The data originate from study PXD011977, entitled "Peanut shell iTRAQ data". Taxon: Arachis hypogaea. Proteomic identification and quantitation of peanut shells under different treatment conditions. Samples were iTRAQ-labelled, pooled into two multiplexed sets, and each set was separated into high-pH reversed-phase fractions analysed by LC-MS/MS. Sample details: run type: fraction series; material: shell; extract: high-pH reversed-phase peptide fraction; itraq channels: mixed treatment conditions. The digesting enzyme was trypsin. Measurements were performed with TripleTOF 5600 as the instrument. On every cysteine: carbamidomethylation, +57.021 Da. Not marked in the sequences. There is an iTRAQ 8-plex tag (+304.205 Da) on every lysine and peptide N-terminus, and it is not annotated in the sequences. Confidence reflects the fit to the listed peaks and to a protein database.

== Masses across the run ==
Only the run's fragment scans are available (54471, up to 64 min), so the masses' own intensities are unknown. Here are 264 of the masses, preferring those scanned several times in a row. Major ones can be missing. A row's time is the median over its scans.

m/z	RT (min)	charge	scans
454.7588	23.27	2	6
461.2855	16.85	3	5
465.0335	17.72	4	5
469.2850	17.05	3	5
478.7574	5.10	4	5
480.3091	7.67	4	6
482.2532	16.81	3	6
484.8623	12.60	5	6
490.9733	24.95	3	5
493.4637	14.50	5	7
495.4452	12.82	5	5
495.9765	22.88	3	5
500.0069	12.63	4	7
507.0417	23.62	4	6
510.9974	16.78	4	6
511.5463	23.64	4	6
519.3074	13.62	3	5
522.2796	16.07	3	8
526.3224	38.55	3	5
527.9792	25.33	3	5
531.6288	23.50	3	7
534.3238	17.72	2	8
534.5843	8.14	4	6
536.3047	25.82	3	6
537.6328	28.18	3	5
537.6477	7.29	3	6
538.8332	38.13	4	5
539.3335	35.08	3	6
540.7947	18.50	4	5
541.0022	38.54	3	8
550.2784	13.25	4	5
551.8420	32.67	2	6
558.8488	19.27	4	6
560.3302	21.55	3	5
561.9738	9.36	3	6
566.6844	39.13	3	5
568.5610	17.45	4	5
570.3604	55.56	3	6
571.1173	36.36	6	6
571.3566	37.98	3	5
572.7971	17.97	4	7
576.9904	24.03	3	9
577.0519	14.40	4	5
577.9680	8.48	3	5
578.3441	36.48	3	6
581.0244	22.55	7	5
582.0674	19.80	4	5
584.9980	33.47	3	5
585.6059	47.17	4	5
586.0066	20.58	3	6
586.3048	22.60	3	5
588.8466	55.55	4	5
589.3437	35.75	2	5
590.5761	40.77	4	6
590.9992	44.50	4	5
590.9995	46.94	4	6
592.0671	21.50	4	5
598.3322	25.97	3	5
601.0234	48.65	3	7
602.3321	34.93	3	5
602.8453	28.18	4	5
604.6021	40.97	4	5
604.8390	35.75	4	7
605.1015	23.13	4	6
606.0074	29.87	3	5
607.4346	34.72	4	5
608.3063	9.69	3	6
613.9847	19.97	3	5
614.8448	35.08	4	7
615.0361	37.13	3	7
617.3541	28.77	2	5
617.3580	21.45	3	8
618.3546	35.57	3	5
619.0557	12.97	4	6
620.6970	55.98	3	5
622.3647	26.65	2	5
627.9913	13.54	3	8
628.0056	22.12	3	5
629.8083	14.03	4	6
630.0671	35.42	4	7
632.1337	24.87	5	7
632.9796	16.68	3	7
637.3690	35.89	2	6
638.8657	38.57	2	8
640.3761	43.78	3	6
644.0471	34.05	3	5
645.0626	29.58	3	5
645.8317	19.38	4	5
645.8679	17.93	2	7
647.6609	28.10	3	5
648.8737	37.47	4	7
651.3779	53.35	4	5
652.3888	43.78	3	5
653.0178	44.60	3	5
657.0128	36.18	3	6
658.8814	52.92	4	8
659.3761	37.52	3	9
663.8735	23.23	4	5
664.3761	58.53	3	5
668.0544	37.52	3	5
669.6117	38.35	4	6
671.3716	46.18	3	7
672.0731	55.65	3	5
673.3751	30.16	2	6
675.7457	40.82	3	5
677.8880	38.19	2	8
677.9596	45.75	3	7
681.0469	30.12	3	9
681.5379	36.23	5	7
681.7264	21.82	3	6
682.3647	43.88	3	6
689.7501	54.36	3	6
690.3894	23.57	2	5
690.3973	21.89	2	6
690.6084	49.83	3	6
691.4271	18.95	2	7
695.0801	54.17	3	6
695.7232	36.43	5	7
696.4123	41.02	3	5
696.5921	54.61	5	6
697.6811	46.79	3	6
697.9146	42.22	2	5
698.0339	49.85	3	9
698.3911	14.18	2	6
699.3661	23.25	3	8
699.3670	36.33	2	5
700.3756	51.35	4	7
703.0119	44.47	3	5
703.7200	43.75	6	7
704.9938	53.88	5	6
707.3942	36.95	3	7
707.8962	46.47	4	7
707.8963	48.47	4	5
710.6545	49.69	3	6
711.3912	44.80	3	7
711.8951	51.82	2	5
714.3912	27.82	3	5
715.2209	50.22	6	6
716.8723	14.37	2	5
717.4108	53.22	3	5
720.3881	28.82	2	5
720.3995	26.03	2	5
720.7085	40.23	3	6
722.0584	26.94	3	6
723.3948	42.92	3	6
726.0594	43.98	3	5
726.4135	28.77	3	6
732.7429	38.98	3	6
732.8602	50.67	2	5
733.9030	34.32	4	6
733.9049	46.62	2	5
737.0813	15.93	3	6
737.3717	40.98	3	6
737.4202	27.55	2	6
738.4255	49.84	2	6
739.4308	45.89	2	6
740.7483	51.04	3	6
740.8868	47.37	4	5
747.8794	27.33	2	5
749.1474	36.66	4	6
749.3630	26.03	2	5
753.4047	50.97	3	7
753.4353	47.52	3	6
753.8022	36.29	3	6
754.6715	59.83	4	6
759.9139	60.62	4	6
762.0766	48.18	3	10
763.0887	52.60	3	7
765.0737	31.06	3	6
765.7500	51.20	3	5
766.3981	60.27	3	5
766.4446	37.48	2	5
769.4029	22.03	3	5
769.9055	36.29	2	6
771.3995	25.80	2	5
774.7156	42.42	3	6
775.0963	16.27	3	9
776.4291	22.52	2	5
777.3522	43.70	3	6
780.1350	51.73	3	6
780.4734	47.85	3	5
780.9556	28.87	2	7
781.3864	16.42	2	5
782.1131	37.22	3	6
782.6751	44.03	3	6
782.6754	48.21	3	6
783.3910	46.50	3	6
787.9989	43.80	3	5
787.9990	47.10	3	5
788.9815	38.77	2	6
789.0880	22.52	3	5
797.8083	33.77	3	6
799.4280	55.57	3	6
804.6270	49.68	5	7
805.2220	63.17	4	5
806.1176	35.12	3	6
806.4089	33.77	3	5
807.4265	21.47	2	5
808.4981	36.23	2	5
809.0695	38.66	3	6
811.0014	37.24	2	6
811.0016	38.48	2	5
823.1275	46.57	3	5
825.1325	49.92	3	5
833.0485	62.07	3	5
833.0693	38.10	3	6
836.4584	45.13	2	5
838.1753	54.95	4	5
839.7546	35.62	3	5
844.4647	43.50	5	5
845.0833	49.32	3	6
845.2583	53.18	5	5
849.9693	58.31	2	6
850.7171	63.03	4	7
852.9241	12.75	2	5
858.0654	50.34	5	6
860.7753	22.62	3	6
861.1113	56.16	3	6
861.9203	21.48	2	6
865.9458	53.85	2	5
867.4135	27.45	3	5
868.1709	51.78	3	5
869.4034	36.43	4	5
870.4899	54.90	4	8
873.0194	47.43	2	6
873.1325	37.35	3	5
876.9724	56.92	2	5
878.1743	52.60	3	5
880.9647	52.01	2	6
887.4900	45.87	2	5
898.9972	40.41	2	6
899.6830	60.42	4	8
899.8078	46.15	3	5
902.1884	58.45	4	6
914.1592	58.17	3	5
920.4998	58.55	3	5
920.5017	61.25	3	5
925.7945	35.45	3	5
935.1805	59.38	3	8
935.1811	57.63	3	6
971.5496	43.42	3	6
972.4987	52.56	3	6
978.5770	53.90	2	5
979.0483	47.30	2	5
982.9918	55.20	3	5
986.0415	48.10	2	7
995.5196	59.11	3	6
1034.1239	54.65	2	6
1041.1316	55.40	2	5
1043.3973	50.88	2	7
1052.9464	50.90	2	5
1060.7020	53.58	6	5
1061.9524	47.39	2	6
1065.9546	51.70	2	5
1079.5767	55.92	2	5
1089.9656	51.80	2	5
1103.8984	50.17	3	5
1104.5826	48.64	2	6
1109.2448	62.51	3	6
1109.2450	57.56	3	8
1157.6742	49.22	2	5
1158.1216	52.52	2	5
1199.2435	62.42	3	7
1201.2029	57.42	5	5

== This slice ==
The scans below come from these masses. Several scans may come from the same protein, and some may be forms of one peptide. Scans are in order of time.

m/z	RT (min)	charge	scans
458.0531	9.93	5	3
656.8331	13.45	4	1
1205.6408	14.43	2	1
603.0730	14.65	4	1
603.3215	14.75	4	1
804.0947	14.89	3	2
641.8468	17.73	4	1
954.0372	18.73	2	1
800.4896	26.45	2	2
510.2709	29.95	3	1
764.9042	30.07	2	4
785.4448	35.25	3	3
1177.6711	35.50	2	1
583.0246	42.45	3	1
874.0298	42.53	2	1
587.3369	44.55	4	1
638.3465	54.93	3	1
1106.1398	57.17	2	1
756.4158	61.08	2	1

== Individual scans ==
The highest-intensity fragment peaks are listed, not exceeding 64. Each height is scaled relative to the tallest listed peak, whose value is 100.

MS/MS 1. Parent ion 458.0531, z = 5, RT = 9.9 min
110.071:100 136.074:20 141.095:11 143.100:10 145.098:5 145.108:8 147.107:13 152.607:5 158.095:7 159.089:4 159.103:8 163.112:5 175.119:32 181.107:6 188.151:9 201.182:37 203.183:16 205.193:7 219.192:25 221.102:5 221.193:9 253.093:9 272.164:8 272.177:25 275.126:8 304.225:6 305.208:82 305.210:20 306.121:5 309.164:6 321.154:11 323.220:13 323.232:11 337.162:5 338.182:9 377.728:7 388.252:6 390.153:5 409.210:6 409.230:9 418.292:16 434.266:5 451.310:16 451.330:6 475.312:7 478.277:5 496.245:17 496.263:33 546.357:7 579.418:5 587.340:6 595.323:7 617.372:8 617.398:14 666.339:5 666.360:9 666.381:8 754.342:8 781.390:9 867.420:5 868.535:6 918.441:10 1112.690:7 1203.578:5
Sequence: LGAAHLGLGHHHDAVSAYR
Confidence in the match: very high
Source protein: STI1 domain-containing protein (Ahy_B01g053858, A0A445ASP6)
Fragment annotation: 175.12 = y1 | 338.18 = y2 | 496.25 = y4 | 595.32 = y5 | 666.36 = y6 | 781.39 = y7 | 918.44 = y8 | 418.29 = b1 | 475.31 = b2 | 546.36 = b3 | 617.40 = b4 | 377.73 = b5(2+) | 434.27 = b6(2+) | 158.10 = y1-17 | 321.15 = y2-17 | 337.16 = internal GAAH | 390.15 = internal HHD | 110.07 = imm(H) | 136.07 = imm(Y) | 305.21 = whole tag

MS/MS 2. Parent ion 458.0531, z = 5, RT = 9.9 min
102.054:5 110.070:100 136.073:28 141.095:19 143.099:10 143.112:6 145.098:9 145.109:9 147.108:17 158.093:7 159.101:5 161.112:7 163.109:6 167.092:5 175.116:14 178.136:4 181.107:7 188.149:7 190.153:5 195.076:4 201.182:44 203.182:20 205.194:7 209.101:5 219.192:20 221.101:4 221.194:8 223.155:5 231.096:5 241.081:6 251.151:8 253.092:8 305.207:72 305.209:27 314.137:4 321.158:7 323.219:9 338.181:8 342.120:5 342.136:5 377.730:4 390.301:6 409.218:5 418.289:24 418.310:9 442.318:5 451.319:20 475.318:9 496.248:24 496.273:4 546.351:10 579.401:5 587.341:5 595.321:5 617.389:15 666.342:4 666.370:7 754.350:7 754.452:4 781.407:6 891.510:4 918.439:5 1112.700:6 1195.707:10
Same precursor as scan 1 and at about the same time. Recurring here: scan 1's b4, b5(2+), y1, y2, y4, y5, y6 and y8.
Sequence: LGAAHLGLGHHHDAVSAYR
Confidence in the match: very high
Source protein: STI1 domain-containing protein (Ahy_B01g053858, A0A445ASP6)
Fragment annotation: 175.12 = y1 | 338.18 = y2 | 409.22 = y3 | 496.25 = y4 | 595.32 = y5 | 666.37 = y6 | 918.44 = y8 | 418.29 = b1 | 475.32 = b2 | 546.35 = b3 | 617.39 = b4 | 754.45 = b5 | 377.73 = b5(2+) | 158.09 = y1-17 | 321.16 = y2-17 | 390.30 = a1 | 110.07 = imm(H) | 136.07 = imm(Y) | 305.21 = whole tag

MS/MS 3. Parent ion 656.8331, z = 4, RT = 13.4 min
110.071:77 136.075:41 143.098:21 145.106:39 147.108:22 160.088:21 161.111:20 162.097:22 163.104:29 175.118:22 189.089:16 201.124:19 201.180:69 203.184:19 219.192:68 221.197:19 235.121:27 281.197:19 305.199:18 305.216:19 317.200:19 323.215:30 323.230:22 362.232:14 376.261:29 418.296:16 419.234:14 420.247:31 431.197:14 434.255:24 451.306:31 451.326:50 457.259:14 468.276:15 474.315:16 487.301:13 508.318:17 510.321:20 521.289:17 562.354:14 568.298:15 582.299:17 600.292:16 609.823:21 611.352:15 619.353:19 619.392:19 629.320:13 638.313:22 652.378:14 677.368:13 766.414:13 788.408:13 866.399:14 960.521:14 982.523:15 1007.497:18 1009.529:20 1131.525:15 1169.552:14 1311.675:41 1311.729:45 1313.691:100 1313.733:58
Sequence: ASGVPHEVHIYPGNSHAFMNR
Confidence in the match: low
Source protein: Dienelactone hydrolase domain-containing protein (Ahy_B03g067178, A0A445A5Z7), if the peptide is right
Fragment annotation: 175.12 = y1 | 638.31 = y5 | 982.52 = b7 | 609.82 = b9(2+) | 1313.73 = b10-18 | 110.07 = imm(H) | 136.08 = imm(Y)

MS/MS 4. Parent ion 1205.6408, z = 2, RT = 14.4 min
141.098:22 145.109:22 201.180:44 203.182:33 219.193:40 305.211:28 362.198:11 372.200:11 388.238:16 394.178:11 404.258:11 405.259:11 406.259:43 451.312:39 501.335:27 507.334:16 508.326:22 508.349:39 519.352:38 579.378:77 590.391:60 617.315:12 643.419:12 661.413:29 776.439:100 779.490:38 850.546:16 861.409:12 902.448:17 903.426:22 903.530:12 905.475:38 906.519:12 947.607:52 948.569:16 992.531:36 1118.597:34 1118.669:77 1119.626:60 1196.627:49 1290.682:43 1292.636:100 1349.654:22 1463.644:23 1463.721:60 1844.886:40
Sequence: TLAADESQGN(+0.98)GNPASLAGK
Confidence in the match: very high
Source protein: Ras-related protein (Ahy_A03g010616, A0A445DMY3)
Fragment annotation: 451.31 = y1 | 508.35 = y2 | 579.38 = y3 | 779.49 = y5 | 850.55 = y6 | 1118.67 = y9 | 1290.68 = y11 | 406.26 = b1 | 519.35 = b2 | 590.39 = b3 | 661.41 = b4 | 776.44 = b5 | 905.48 = b6 | 992.53 = b7 | 1292.64 = b10 | 1349.65 = b11 | 1463.72 = b12 | 902.45 = y16-17(2+) | 501.34 = b2-18 | 643.42 = b4-18 | 1196.63 = precursor-18(2+) | 305.21 = whole tag

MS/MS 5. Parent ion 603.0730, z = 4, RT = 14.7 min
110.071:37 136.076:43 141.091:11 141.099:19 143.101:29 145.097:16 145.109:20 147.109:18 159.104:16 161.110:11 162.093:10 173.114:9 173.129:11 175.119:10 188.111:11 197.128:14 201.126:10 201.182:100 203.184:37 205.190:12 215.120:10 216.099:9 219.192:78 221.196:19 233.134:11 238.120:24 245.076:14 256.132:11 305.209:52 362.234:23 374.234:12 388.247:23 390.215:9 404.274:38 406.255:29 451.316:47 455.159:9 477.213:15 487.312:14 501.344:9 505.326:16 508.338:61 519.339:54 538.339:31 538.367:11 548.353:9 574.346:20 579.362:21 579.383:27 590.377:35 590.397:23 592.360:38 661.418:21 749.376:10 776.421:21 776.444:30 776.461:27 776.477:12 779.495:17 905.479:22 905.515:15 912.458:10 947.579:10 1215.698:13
Relative to scan 4, this peptide measures about 1.00 Da lighter. The peaks in common include that scan's b3, b4, b5, b6, y1, y2, y3 and y5.
Sequence: TLAADESQGNGNPASLAGK
Confidence in the match: very high
Source protein: Ras-related protein (Ahy_A03g010616, A0A445DMY3)
Fragment annotation: 451.32 = y1 | 508.34 = y2 | 579.38 = y3 | 779.50 = y5 | 947.58 = y7 | 406.26 = b1 | 519.34 = b2 | 590.38 = b3 | 661.42 = b4 | 776.44 = b5 | 905.48 = b6 | 305.21 = whole tag

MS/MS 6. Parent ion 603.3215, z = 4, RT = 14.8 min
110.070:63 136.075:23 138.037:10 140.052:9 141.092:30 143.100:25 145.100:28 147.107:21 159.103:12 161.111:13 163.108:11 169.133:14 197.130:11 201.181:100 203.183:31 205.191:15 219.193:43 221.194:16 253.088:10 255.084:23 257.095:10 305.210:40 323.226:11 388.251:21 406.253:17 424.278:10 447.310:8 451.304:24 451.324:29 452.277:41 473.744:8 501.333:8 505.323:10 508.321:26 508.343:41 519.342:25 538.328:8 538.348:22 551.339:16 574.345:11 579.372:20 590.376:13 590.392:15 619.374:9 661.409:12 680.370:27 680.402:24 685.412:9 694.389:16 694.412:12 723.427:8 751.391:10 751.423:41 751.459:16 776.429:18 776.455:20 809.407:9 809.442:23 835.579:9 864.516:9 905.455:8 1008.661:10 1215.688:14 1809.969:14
Same neutral mass as scan 4, at another charge and at about the same time. The peaks in common include that scan's b1, b2, b3, b4, b5, y1, y2 and y3.
Sequence: TLAADESQGN(+0.98)GNPASLAGK
Confidence in the match: moderate
Could also be: TLAADESQGNGN(+0.98)PASLAGK (very low)
Source protein: Ras-related protein (Ahy_A03g010616, A0A445DMY3), if the peptide is right
Fragment annotation under the best match: 451.32 = y1 | 508.34 = y2 | 579.37 = y3 | 406.25 = b1 | 519.34 = b2 | 590.38 = b3 | 661.41 = b4 | 776.46 = b5 | 809.41 = y14-17(2+) | 501.33 = b2-18 | 305.21 = whole tag

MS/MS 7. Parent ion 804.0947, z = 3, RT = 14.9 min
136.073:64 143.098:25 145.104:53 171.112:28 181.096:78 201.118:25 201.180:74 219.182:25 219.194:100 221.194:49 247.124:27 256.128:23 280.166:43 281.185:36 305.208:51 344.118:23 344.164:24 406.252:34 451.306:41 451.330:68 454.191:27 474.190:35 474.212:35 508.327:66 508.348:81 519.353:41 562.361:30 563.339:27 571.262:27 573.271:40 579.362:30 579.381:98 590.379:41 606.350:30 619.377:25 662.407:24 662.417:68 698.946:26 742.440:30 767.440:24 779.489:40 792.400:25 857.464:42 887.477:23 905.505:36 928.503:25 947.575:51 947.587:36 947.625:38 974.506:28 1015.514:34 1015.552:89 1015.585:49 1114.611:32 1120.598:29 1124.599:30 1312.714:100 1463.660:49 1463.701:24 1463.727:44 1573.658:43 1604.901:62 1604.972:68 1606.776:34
Same neutral mass as scan 4, at another charge and at about the same time. Shared peaks include that scan's b2, b3, b12, y2, y3 and y5.
Sequence: TLAADESQGN(+0.98)GNPASLAGK
Confidence in the match: moderate
Could also be: TLAADESQGNGN(+0.98)PASLAGK (very low)
Source protein: Ras-related protein (Ahy_A03g010616, A0A445DMY3)
Fragment annotation under the best match: 451.33 = y1 | 508.35 = y2 | 579.38 = y3 | 779.49 = y5 | 947.59 = y7 | 519.35 = b2 | 590.38 = b3 | 905.51 = b6 | 1120.60 = b8 | 1463.70 = b12 | 562.36 = y3-17 | 887.48 = b6-18 | 974.51 = b7-18

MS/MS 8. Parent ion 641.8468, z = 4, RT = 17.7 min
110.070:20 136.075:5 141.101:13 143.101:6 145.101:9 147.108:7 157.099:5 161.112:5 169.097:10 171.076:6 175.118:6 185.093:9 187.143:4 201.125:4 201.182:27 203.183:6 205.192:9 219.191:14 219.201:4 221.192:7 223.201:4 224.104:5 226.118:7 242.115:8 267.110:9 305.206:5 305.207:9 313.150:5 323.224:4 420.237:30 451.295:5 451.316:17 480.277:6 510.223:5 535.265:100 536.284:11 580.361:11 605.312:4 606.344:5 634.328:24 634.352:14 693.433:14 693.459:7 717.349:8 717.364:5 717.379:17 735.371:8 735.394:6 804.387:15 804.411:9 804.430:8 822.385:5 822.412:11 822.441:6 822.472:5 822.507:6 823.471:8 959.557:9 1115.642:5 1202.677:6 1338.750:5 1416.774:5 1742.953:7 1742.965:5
Sequence: DDVTSPAGTTISGVHELEK
Confidence in the match: very high
Source protein: Pyrroline-5-carboxylate reductase (Ahy_A06g026881, A0A445CM34)
Fragment annotation: 451.32 = y1 | 580.36 = y2 | 693.43 = y3 | 822.47 = y4 | 959.56 = y5 | 480.28 = y5(2+) | 1115.64 = y7 | 1202.68 = y8 | 1416.77 = y10 | 823.47 = y13(2+) | 1742.97 = y14 | 420.24 = b1 | 535.27 = b2 | 634.33 = b3 | 735.37 = b4 | 822.41 = b5 | 717.38 = b4-18 | 804.41 = b5-18 | 606.34 = a3 | 141.10 = internal PA-28 | 169.10 = internal PA | 185.09 = internal SP | 226.12 = internal PAG | 267.11 = internal HE | 313.15 = internal SPAG | 110.07 = imm(H)

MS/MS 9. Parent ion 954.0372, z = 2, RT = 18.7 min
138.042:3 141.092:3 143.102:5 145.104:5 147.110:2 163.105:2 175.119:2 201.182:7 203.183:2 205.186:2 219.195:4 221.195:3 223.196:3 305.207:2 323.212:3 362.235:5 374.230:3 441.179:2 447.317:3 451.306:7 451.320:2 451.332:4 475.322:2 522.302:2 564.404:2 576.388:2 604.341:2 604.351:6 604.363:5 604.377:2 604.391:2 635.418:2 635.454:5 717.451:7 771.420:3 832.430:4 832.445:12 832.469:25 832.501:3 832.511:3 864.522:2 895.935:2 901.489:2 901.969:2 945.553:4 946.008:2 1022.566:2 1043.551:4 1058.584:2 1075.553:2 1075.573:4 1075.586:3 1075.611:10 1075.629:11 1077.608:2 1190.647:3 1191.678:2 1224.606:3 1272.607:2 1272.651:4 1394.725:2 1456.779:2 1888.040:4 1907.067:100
Sequence: GLEIDPNNDALK
Confidence in the match: very high
Source protein: STI1 domain-containing protein (Ahy_B01g053858, A0A445ASP6)
Fragment annotation: 451.32 = y1 | 564.40 = y2 | 635.45 = y3 | 864.52 = y5 | 1075.61 = y7 | 1190.65 = y8 | 362.24 = b1 | 475.32 = b2 | 604.36 = b3 | 717.45 = b4 | 832.47 = b5 | 1043.55 = b7 | 1272.65 = b9 | 1456.78 = b11 | 1058.58 = y7-17 | 447.32 = a2

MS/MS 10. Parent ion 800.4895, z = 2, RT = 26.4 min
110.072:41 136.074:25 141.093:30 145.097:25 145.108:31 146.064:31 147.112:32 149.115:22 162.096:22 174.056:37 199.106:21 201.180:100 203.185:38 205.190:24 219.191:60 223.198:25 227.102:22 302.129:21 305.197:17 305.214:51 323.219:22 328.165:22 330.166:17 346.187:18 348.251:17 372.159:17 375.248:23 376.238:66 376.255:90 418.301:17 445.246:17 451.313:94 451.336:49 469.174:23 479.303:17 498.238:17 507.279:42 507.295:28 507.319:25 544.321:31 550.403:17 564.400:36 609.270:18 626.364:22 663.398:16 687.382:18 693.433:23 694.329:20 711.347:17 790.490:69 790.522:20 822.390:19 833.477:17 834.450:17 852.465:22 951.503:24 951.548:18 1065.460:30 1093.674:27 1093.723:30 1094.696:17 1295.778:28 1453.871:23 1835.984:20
Sequence: AMPTFVVVK
Confidence in the match: high
Source protein: Thioredoxin domain-containing protein (Ahy_A10g050952, A0A445BAY6)
Fragment annotation: 451.31 = y1 | 1093.67 = y7 | 376.26 = b1 | 507.30 = b2 | 852.47 = b5 | 951.55 = b6 | 687.38 = b4-18 | 834.45 = b5-18 | 348.25 = a1 | 479.30 = a2 | 305.21 = whole tag

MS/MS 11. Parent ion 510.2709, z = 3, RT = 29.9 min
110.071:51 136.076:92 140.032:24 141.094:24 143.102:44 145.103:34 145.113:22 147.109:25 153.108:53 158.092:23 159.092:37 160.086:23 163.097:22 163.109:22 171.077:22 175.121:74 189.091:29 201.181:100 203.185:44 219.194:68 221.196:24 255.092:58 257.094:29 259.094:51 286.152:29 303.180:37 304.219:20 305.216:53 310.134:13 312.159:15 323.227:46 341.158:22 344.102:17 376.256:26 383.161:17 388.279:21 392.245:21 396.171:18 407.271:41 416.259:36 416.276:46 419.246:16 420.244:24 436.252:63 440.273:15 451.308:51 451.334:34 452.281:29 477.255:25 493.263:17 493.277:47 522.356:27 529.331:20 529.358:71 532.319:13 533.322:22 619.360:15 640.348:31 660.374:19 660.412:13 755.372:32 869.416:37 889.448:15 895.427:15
Sequence: MGFDNMLIQR
Confidence in the match: very high
Source protein: Alpha-mannosidase (Ahy_B10g105324, A0A444X7X0)
Fragment annotation: 175.12 = y1 | 303.18 = y2 | 416.26 = y3 | 660.37 = y5 | 889.45 = y7 | 436.25 = b1 | 493.28 = b2 | 640.35 = b3 | 755.37 = b4 | 869.42 = b5 | 158.09 = y1-17 | 286.15 = y2-17 | 305.22 = whole tag

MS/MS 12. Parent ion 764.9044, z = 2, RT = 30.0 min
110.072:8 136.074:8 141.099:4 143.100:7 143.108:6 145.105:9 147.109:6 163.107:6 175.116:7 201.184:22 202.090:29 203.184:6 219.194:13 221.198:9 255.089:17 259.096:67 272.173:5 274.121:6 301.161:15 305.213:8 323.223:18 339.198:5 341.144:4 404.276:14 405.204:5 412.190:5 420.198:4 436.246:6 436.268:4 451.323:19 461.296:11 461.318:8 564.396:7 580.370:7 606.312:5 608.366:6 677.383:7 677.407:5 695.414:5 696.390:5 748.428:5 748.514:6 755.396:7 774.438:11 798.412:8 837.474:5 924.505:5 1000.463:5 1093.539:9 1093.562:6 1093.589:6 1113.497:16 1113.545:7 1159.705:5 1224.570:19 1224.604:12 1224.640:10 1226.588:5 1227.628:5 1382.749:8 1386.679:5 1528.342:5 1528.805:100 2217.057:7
Sequence: MGFDNMLIQR
Confidence in the match: high
Source protein: Alpha-mannosidase (Ahy_B10g105324, A0A444X7X0)
Fragment annotation: 175.12 = y1 | 774.44 = y6 | 1093.54 = y9 | 436.25 = b1 | 1000.46 = b6 | 1113.55 = b7 | 305.21 = whole tag

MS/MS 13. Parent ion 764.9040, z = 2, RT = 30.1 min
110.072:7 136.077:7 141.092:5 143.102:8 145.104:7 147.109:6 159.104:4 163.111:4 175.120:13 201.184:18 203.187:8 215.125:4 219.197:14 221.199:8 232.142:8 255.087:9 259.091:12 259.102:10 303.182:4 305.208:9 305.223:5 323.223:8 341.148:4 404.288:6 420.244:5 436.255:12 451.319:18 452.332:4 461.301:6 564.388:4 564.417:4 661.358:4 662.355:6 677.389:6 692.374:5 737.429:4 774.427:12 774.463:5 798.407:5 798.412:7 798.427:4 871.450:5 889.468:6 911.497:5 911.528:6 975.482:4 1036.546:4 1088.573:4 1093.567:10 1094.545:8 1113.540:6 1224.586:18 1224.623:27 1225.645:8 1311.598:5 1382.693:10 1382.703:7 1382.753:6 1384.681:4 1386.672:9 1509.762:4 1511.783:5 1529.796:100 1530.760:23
The same precursor as scan 12 and at about the same time. Shared peaks include that scan's b1, b7, y1 and y6.
Sequence: MGFDNMLIQR
Confidence in the match: high
Source protein: Alpha-mannosidase (Ahy_B10g105324, A0A444X7X0)
Fragment annotation: 175.12 = y1 | 303.18 = y2 | 774.43 = y6 | 889.47 = y7 | 1036.55 = y8 | 1093.57 = y9 | 436.26 = b1 | 1113.54 = b7 | 871.45 = y7-18

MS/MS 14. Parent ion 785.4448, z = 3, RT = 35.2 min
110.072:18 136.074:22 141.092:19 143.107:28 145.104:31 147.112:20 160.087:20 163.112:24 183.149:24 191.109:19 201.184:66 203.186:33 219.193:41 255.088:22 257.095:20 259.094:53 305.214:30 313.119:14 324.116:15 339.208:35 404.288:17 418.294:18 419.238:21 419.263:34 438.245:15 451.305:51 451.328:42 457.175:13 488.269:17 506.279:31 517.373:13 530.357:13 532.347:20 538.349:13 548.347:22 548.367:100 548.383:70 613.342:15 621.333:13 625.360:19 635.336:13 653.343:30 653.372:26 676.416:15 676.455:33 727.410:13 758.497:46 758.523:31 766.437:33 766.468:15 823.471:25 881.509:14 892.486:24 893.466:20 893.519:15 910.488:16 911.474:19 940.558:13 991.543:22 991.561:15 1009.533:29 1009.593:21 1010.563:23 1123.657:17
Sequence: NSFIGSVLSGGGSEPLPK
Confidence in the match: high
Source protein: Beta-glucosidase (Ahy_B04g069840, A0A444ZDQ2)
Fragment annotation: 548.37 = y2 | 758.50 = y4 | 419.26 = b1 | 506.28 = b2 | 653.34 = b3 | 766.44 = b4 | 823.47 = b5 | 910.49 = b6 | 530.36 = y2-18 | 488.27 = b2-18 | 635.34 = b3-18 | 892.49 = b6-18 | 893.47 = b6-17 | 991.54 = b7-18 | 625.36 = a3

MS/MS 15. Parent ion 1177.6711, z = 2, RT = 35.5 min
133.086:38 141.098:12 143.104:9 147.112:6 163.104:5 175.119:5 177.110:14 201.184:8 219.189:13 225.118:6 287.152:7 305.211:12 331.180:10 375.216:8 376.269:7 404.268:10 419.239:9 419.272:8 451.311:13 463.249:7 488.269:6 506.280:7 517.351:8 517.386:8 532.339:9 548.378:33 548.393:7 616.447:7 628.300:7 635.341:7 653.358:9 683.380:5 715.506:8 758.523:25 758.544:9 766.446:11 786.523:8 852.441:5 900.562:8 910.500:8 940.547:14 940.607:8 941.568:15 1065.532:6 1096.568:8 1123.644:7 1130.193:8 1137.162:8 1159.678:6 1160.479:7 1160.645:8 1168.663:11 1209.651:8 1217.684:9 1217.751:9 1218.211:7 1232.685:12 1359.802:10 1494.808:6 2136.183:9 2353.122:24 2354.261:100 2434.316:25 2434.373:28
The same neutral mass as scan 14, at another charge and at about the same time. The peaks in common include scan 14's b2, b3, b4, b6 and y2.
Sequence: NSFIGSVLSGGGSEPLPK
Confidence in the match: high
Source protein: Beta-glucosidase (Ahy_B04g069840, A0A444ZDQ2)
Fragment annotation: 451.31 = y1 | 548.38 = y2 | 758.52 = y4 | 1232.69 = y10 | 506.28 = b2 | 653.36 = b3 | 766.45 = b4 | 910.50 = b6 | 488.27 = b2-18 | 635.34 = b3-18 | 1168.66 = precursor-18(2+)

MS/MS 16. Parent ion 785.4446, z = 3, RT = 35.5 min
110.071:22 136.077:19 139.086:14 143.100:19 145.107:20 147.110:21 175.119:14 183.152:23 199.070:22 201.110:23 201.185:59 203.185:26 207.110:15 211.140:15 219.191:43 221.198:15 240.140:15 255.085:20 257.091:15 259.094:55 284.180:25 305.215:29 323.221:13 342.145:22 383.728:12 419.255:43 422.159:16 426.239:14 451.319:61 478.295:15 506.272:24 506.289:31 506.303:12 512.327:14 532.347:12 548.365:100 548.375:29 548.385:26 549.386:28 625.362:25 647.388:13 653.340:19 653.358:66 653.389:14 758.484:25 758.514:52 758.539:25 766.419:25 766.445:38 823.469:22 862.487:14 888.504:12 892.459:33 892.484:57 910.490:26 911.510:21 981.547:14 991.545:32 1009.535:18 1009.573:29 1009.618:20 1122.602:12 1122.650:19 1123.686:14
Same precursor as scan 14 and at about the same time. Shared peaks include scan 14's b1, b2, b3, b4, b5, b6, y2 and y4.
Sequence: NSFIGSVLSGGGSEPLPK
Confidence in the match: very high
Source protein: Beta-glucosidase (Ahy_B04g069840, A0A444ZDQ2)
Fragment annotation: 451.32 = y1 | 548.38 = y2 | 758.51 = y4 | 419.26 = b1 | 506.29 = b2 | 653.36 = b3 | 766.45 = b4 | 823.47 = b5 | 910.49 = b6 | 1009.57 = b7 | 1122.65 = b8 | 892.48 = b6-18 | 991.55 = b7-18 | 478.30 = a2 | 625.36 = a3 | 305.22 = whole tag

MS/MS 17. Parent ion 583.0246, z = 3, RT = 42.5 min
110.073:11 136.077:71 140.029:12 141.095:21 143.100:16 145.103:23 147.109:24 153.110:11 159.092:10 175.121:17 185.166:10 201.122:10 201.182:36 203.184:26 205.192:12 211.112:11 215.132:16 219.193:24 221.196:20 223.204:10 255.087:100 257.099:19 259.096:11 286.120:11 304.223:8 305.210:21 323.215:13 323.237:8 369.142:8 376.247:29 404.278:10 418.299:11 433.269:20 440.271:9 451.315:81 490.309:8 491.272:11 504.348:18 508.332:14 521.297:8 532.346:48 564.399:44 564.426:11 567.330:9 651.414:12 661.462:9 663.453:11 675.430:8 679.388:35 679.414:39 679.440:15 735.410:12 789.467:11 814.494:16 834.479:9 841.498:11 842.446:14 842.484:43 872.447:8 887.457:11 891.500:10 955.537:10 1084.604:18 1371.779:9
Sequence: AGVFYLEVLK
Confidence in the match: very high
Source protein: FHA domain-containing protein (Ahy_A04g021033, A0A445DJ60)
Fragment annotation: 451.32 = y1 | 564.40 = y2 | 376.25 = b1 | 433.27 = b2 | 532.35 = b3 | 679.41 = b4 | 842.48 = b5 | 955.54 = b6 | 1084.60 = b7 | 504.35 = a3 | 651.41 = a4 | 136.08 = imm(Y) | 305.21 = whole tag

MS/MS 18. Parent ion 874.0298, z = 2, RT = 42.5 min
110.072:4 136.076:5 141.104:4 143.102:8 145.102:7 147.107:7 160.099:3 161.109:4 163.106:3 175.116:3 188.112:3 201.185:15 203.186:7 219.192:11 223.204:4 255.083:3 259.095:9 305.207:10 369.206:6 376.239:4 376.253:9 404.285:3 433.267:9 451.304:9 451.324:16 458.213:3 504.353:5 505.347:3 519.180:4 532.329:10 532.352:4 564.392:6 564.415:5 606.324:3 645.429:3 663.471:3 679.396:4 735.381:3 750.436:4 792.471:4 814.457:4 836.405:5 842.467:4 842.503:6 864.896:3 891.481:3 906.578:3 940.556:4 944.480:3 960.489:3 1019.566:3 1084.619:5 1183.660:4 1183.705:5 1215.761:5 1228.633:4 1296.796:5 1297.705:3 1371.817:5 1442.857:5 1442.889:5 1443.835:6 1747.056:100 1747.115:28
The same neutral mass as scan 17, in a different charge state and at about the same time. Shared peaks include scan 17's b1, b2, b5, b7, y1 and y2.
Sequence: AGVFYLEVLK
Confidence in the match: very high
Source protein: FHA domain-containing protein (Ahy_A04g021033, A0A445DJ60)
Fragment annotation: 451.32 = y1 | 564.39 = y2 | 663.47 = y3 | 1371.82 = y9 | 376.25 = b1 | 433.27 = b2 | 532.33 = b3 | 679.40 = b4 | 842.47 = b5 | 1084.62 = b7 | 1183.66 = b8 | 1296.80 = y8-18 | 504.35 = a3 | 1747.06 = precursor | 136.08 = imm(Y)

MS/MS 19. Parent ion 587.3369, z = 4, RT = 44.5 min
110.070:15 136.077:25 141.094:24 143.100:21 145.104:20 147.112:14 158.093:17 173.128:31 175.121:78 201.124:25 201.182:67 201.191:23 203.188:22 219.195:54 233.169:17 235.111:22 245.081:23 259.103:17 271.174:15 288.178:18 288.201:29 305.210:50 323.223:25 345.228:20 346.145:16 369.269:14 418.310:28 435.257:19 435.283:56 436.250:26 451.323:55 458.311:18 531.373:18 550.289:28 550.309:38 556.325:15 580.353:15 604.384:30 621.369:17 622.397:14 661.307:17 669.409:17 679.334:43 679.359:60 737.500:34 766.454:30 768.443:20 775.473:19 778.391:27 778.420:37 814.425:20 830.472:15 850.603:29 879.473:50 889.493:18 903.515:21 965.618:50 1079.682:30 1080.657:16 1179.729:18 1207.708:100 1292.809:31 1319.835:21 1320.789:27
Sequence: KLN(+0.98)NAGIFTVEDFLR
Confidence in the match: high
Could also be: KLNN(+0.98)AGIFTVEDFLR (very low)
Source protein: Calmodulin-binding protein 60 B (Ahy_B01g055097, A0A445AV84)
Fragment annotation under the best match: 175.12 = y1 | 288.20 = y2 | 550.29 = y4 | 679.33 = y5 | 778.42 = y6 | 879.47 = y7 | 737.50 = b1 | 850.60 = b2 | 965.62 = b3 | 1079.68 = b4 | 1207.71 = b6 | 1320.79 = b7 | 158.09 = y1-17 | 271.17 = y2-17 | 1179.73 = a6 | 1292.81 = a7 | 305.21 = whole tag

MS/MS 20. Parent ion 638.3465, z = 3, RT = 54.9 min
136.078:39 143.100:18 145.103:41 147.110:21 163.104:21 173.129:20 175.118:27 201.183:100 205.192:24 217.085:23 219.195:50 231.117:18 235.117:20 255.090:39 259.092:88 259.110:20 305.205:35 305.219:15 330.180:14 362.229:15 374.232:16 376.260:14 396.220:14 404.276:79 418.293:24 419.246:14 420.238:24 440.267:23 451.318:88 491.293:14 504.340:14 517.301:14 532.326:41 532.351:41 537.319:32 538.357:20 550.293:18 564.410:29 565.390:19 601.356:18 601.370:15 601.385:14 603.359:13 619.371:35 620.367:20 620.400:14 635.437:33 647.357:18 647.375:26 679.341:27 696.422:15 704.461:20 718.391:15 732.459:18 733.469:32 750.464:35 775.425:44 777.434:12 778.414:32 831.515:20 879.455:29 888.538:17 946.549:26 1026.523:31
Relative to scan 19, the neutral mass is about 433.30 Da lighter. The peaks in common include that scan's y1, y4, y5, y6 and y7.
Sequence: LNNAGIFTVEDFLR
Confidence in the match: high
Source protein: Calmodulin-binding protein 60 B (Ahy_B01g055097, A0A445AV84)
Fragment annotation: 175.12 = y1 | 550.29 = y4 | 679.34 = y5 | 778.41 = y6 | 879.46 = y7 | 1026.52 = y8 | 418.29 = b1 | 504.34 = a2

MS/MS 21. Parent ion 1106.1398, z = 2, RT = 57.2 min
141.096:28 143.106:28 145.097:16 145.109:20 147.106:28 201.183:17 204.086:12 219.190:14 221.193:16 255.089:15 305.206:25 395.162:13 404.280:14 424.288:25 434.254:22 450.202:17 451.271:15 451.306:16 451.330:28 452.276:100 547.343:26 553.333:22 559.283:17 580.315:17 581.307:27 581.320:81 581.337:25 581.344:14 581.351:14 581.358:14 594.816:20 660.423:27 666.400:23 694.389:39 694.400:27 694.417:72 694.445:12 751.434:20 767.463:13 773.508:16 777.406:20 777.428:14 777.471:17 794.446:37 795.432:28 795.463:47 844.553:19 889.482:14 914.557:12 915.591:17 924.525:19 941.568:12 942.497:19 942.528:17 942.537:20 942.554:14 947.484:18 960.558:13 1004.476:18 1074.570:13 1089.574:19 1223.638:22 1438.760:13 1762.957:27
Sequence: ELILAAIDMVDANSK
Confidence in the match: high
Source protein: SAM-dependent MTase RsmB/NOP-type domain-containing protein (Ahy_B01g052176, A0A445ANR7)
Fragment annotation: 1438.76 = y11 | 434.25 = b1 | 547.34 = b2 | 660.42 = b3 | 773.51 = b4 | 844.55 = b5 | 915.59 = b6

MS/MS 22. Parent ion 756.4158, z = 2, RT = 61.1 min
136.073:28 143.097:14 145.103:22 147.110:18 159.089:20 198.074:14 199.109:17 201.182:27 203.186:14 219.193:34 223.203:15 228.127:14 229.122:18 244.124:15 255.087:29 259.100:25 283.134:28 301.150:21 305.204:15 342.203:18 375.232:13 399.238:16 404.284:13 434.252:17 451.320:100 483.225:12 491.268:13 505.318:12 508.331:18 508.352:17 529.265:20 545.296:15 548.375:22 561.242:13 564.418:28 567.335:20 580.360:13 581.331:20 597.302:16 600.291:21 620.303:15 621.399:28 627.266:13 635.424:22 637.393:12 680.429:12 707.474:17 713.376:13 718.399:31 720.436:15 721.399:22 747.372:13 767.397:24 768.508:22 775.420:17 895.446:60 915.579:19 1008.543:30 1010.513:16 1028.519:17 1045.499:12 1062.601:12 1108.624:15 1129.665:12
Sequence: no peptide assigned

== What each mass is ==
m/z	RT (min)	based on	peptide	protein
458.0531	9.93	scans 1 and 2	LGAAHLGLGHHHDAVSAYR	STI1 domain-containing protein (A0A445ASP6)
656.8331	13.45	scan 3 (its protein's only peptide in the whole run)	ASGVPHEVHIYPGNSHAFMNR (uncertain)	Dienelactone hydrolase domain-containing protein (A0A445A5Z7), if the peptide is right (rests on one peptide)
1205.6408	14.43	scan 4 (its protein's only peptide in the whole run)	TLAADESQGN(+0.98)GNPASLAGK	Ras-related protein (A0A445DMY3) (rests on one peptide)
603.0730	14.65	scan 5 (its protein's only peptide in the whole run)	TLAADESQGNGNPASLAGK	Ras-related protein (A0A445DMY3) (rests on one peptide)
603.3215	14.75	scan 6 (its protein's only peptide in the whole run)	TLAADESQGN(+0.98)GNPASLAGK (uncertain)	Ras-related protein (A0A445DMY3), if the peptide is right (rests on one peptide)
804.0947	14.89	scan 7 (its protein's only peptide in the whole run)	TLAADESQGN(+0.98)GNPASLAGK (site uncertain)	Ras-related protein (A0A445DMY3) (rests on one peptide)
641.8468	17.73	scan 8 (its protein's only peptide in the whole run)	DDVTSPAGTTISGVHELEK	Pyrroline-5-carboxylate reductase (A0A445CM34) (rests on one peptide)
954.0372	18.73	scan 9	GLEIDPNNDALK	STI1 domain-containing protein (A0A445ASP6)
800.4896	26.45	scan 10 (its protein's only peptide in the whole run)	AMPTFVVVK	Thioredoxin domain-containing protein (A0A445BAY6) (rests on one peptide)
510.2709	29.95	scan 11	MGFDNMLIQR	Alpha-mannosidase (A0A444X7X0)
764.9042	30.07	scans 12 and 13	MGFDNMLIQR	Alpha-mannosidase (A0A444X7X0)
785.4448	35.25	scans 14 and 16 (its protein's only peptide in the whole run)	NSFIGSVLSGGGSEPLPK	Beta-glucosidase (A0A444ZDQ2) (rests on one peptide)
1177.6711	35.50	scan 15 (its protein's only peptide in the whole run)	NSFIGSVLSGGGSEPLPK	Beta-glucosidase (A0A444ZDQ2) (rests on one peptide)
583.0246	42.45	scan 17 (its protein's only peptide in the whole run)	AGVFYLEVLK	FHA domain-containing protein (A0A445DJ60) (rests on one peptide)
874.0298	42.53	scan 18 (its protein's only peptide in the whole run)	AGVFYLEVLK	FHA domain-containing protein (A0A445DJ60) (rests on one peptide)
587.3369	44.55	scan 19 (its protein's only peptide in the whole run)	KLN(+0.98)NAGIFTVEDFLR (site uncertain)	Calmodulin-binding protein 60 B (A0A445AV84) (rests on one peptide)
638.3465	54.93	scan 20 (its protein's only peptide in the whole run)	LNNAGIFTVEDFLR	Calmodulin-binding protein 60 B (A0A445AV84) (rests on one peptide)
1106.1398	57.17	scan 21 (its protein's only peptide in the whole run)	ELILAAIDMVDANSK	SAM-dependent MTase RsmB/NOP-type domain-containing protein (A0A445ANR7) (rests on one peptide)
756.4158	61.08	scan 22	unassigned	-

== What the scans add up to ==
- Scans 1, 2 and 9: 2 peptides of STI1 domain-containing protein (Ahy_B01g053858, A0A445ASP6). These scans cover residues 76-94 and 96-107 of its 585 residues.
- Scans 19 and 20: 2 peptides of Calmodulin-binding protein 60 B (Ahy_B01g055097, A0A445AV84). These scans cover residues 322-336 of its 684 residues.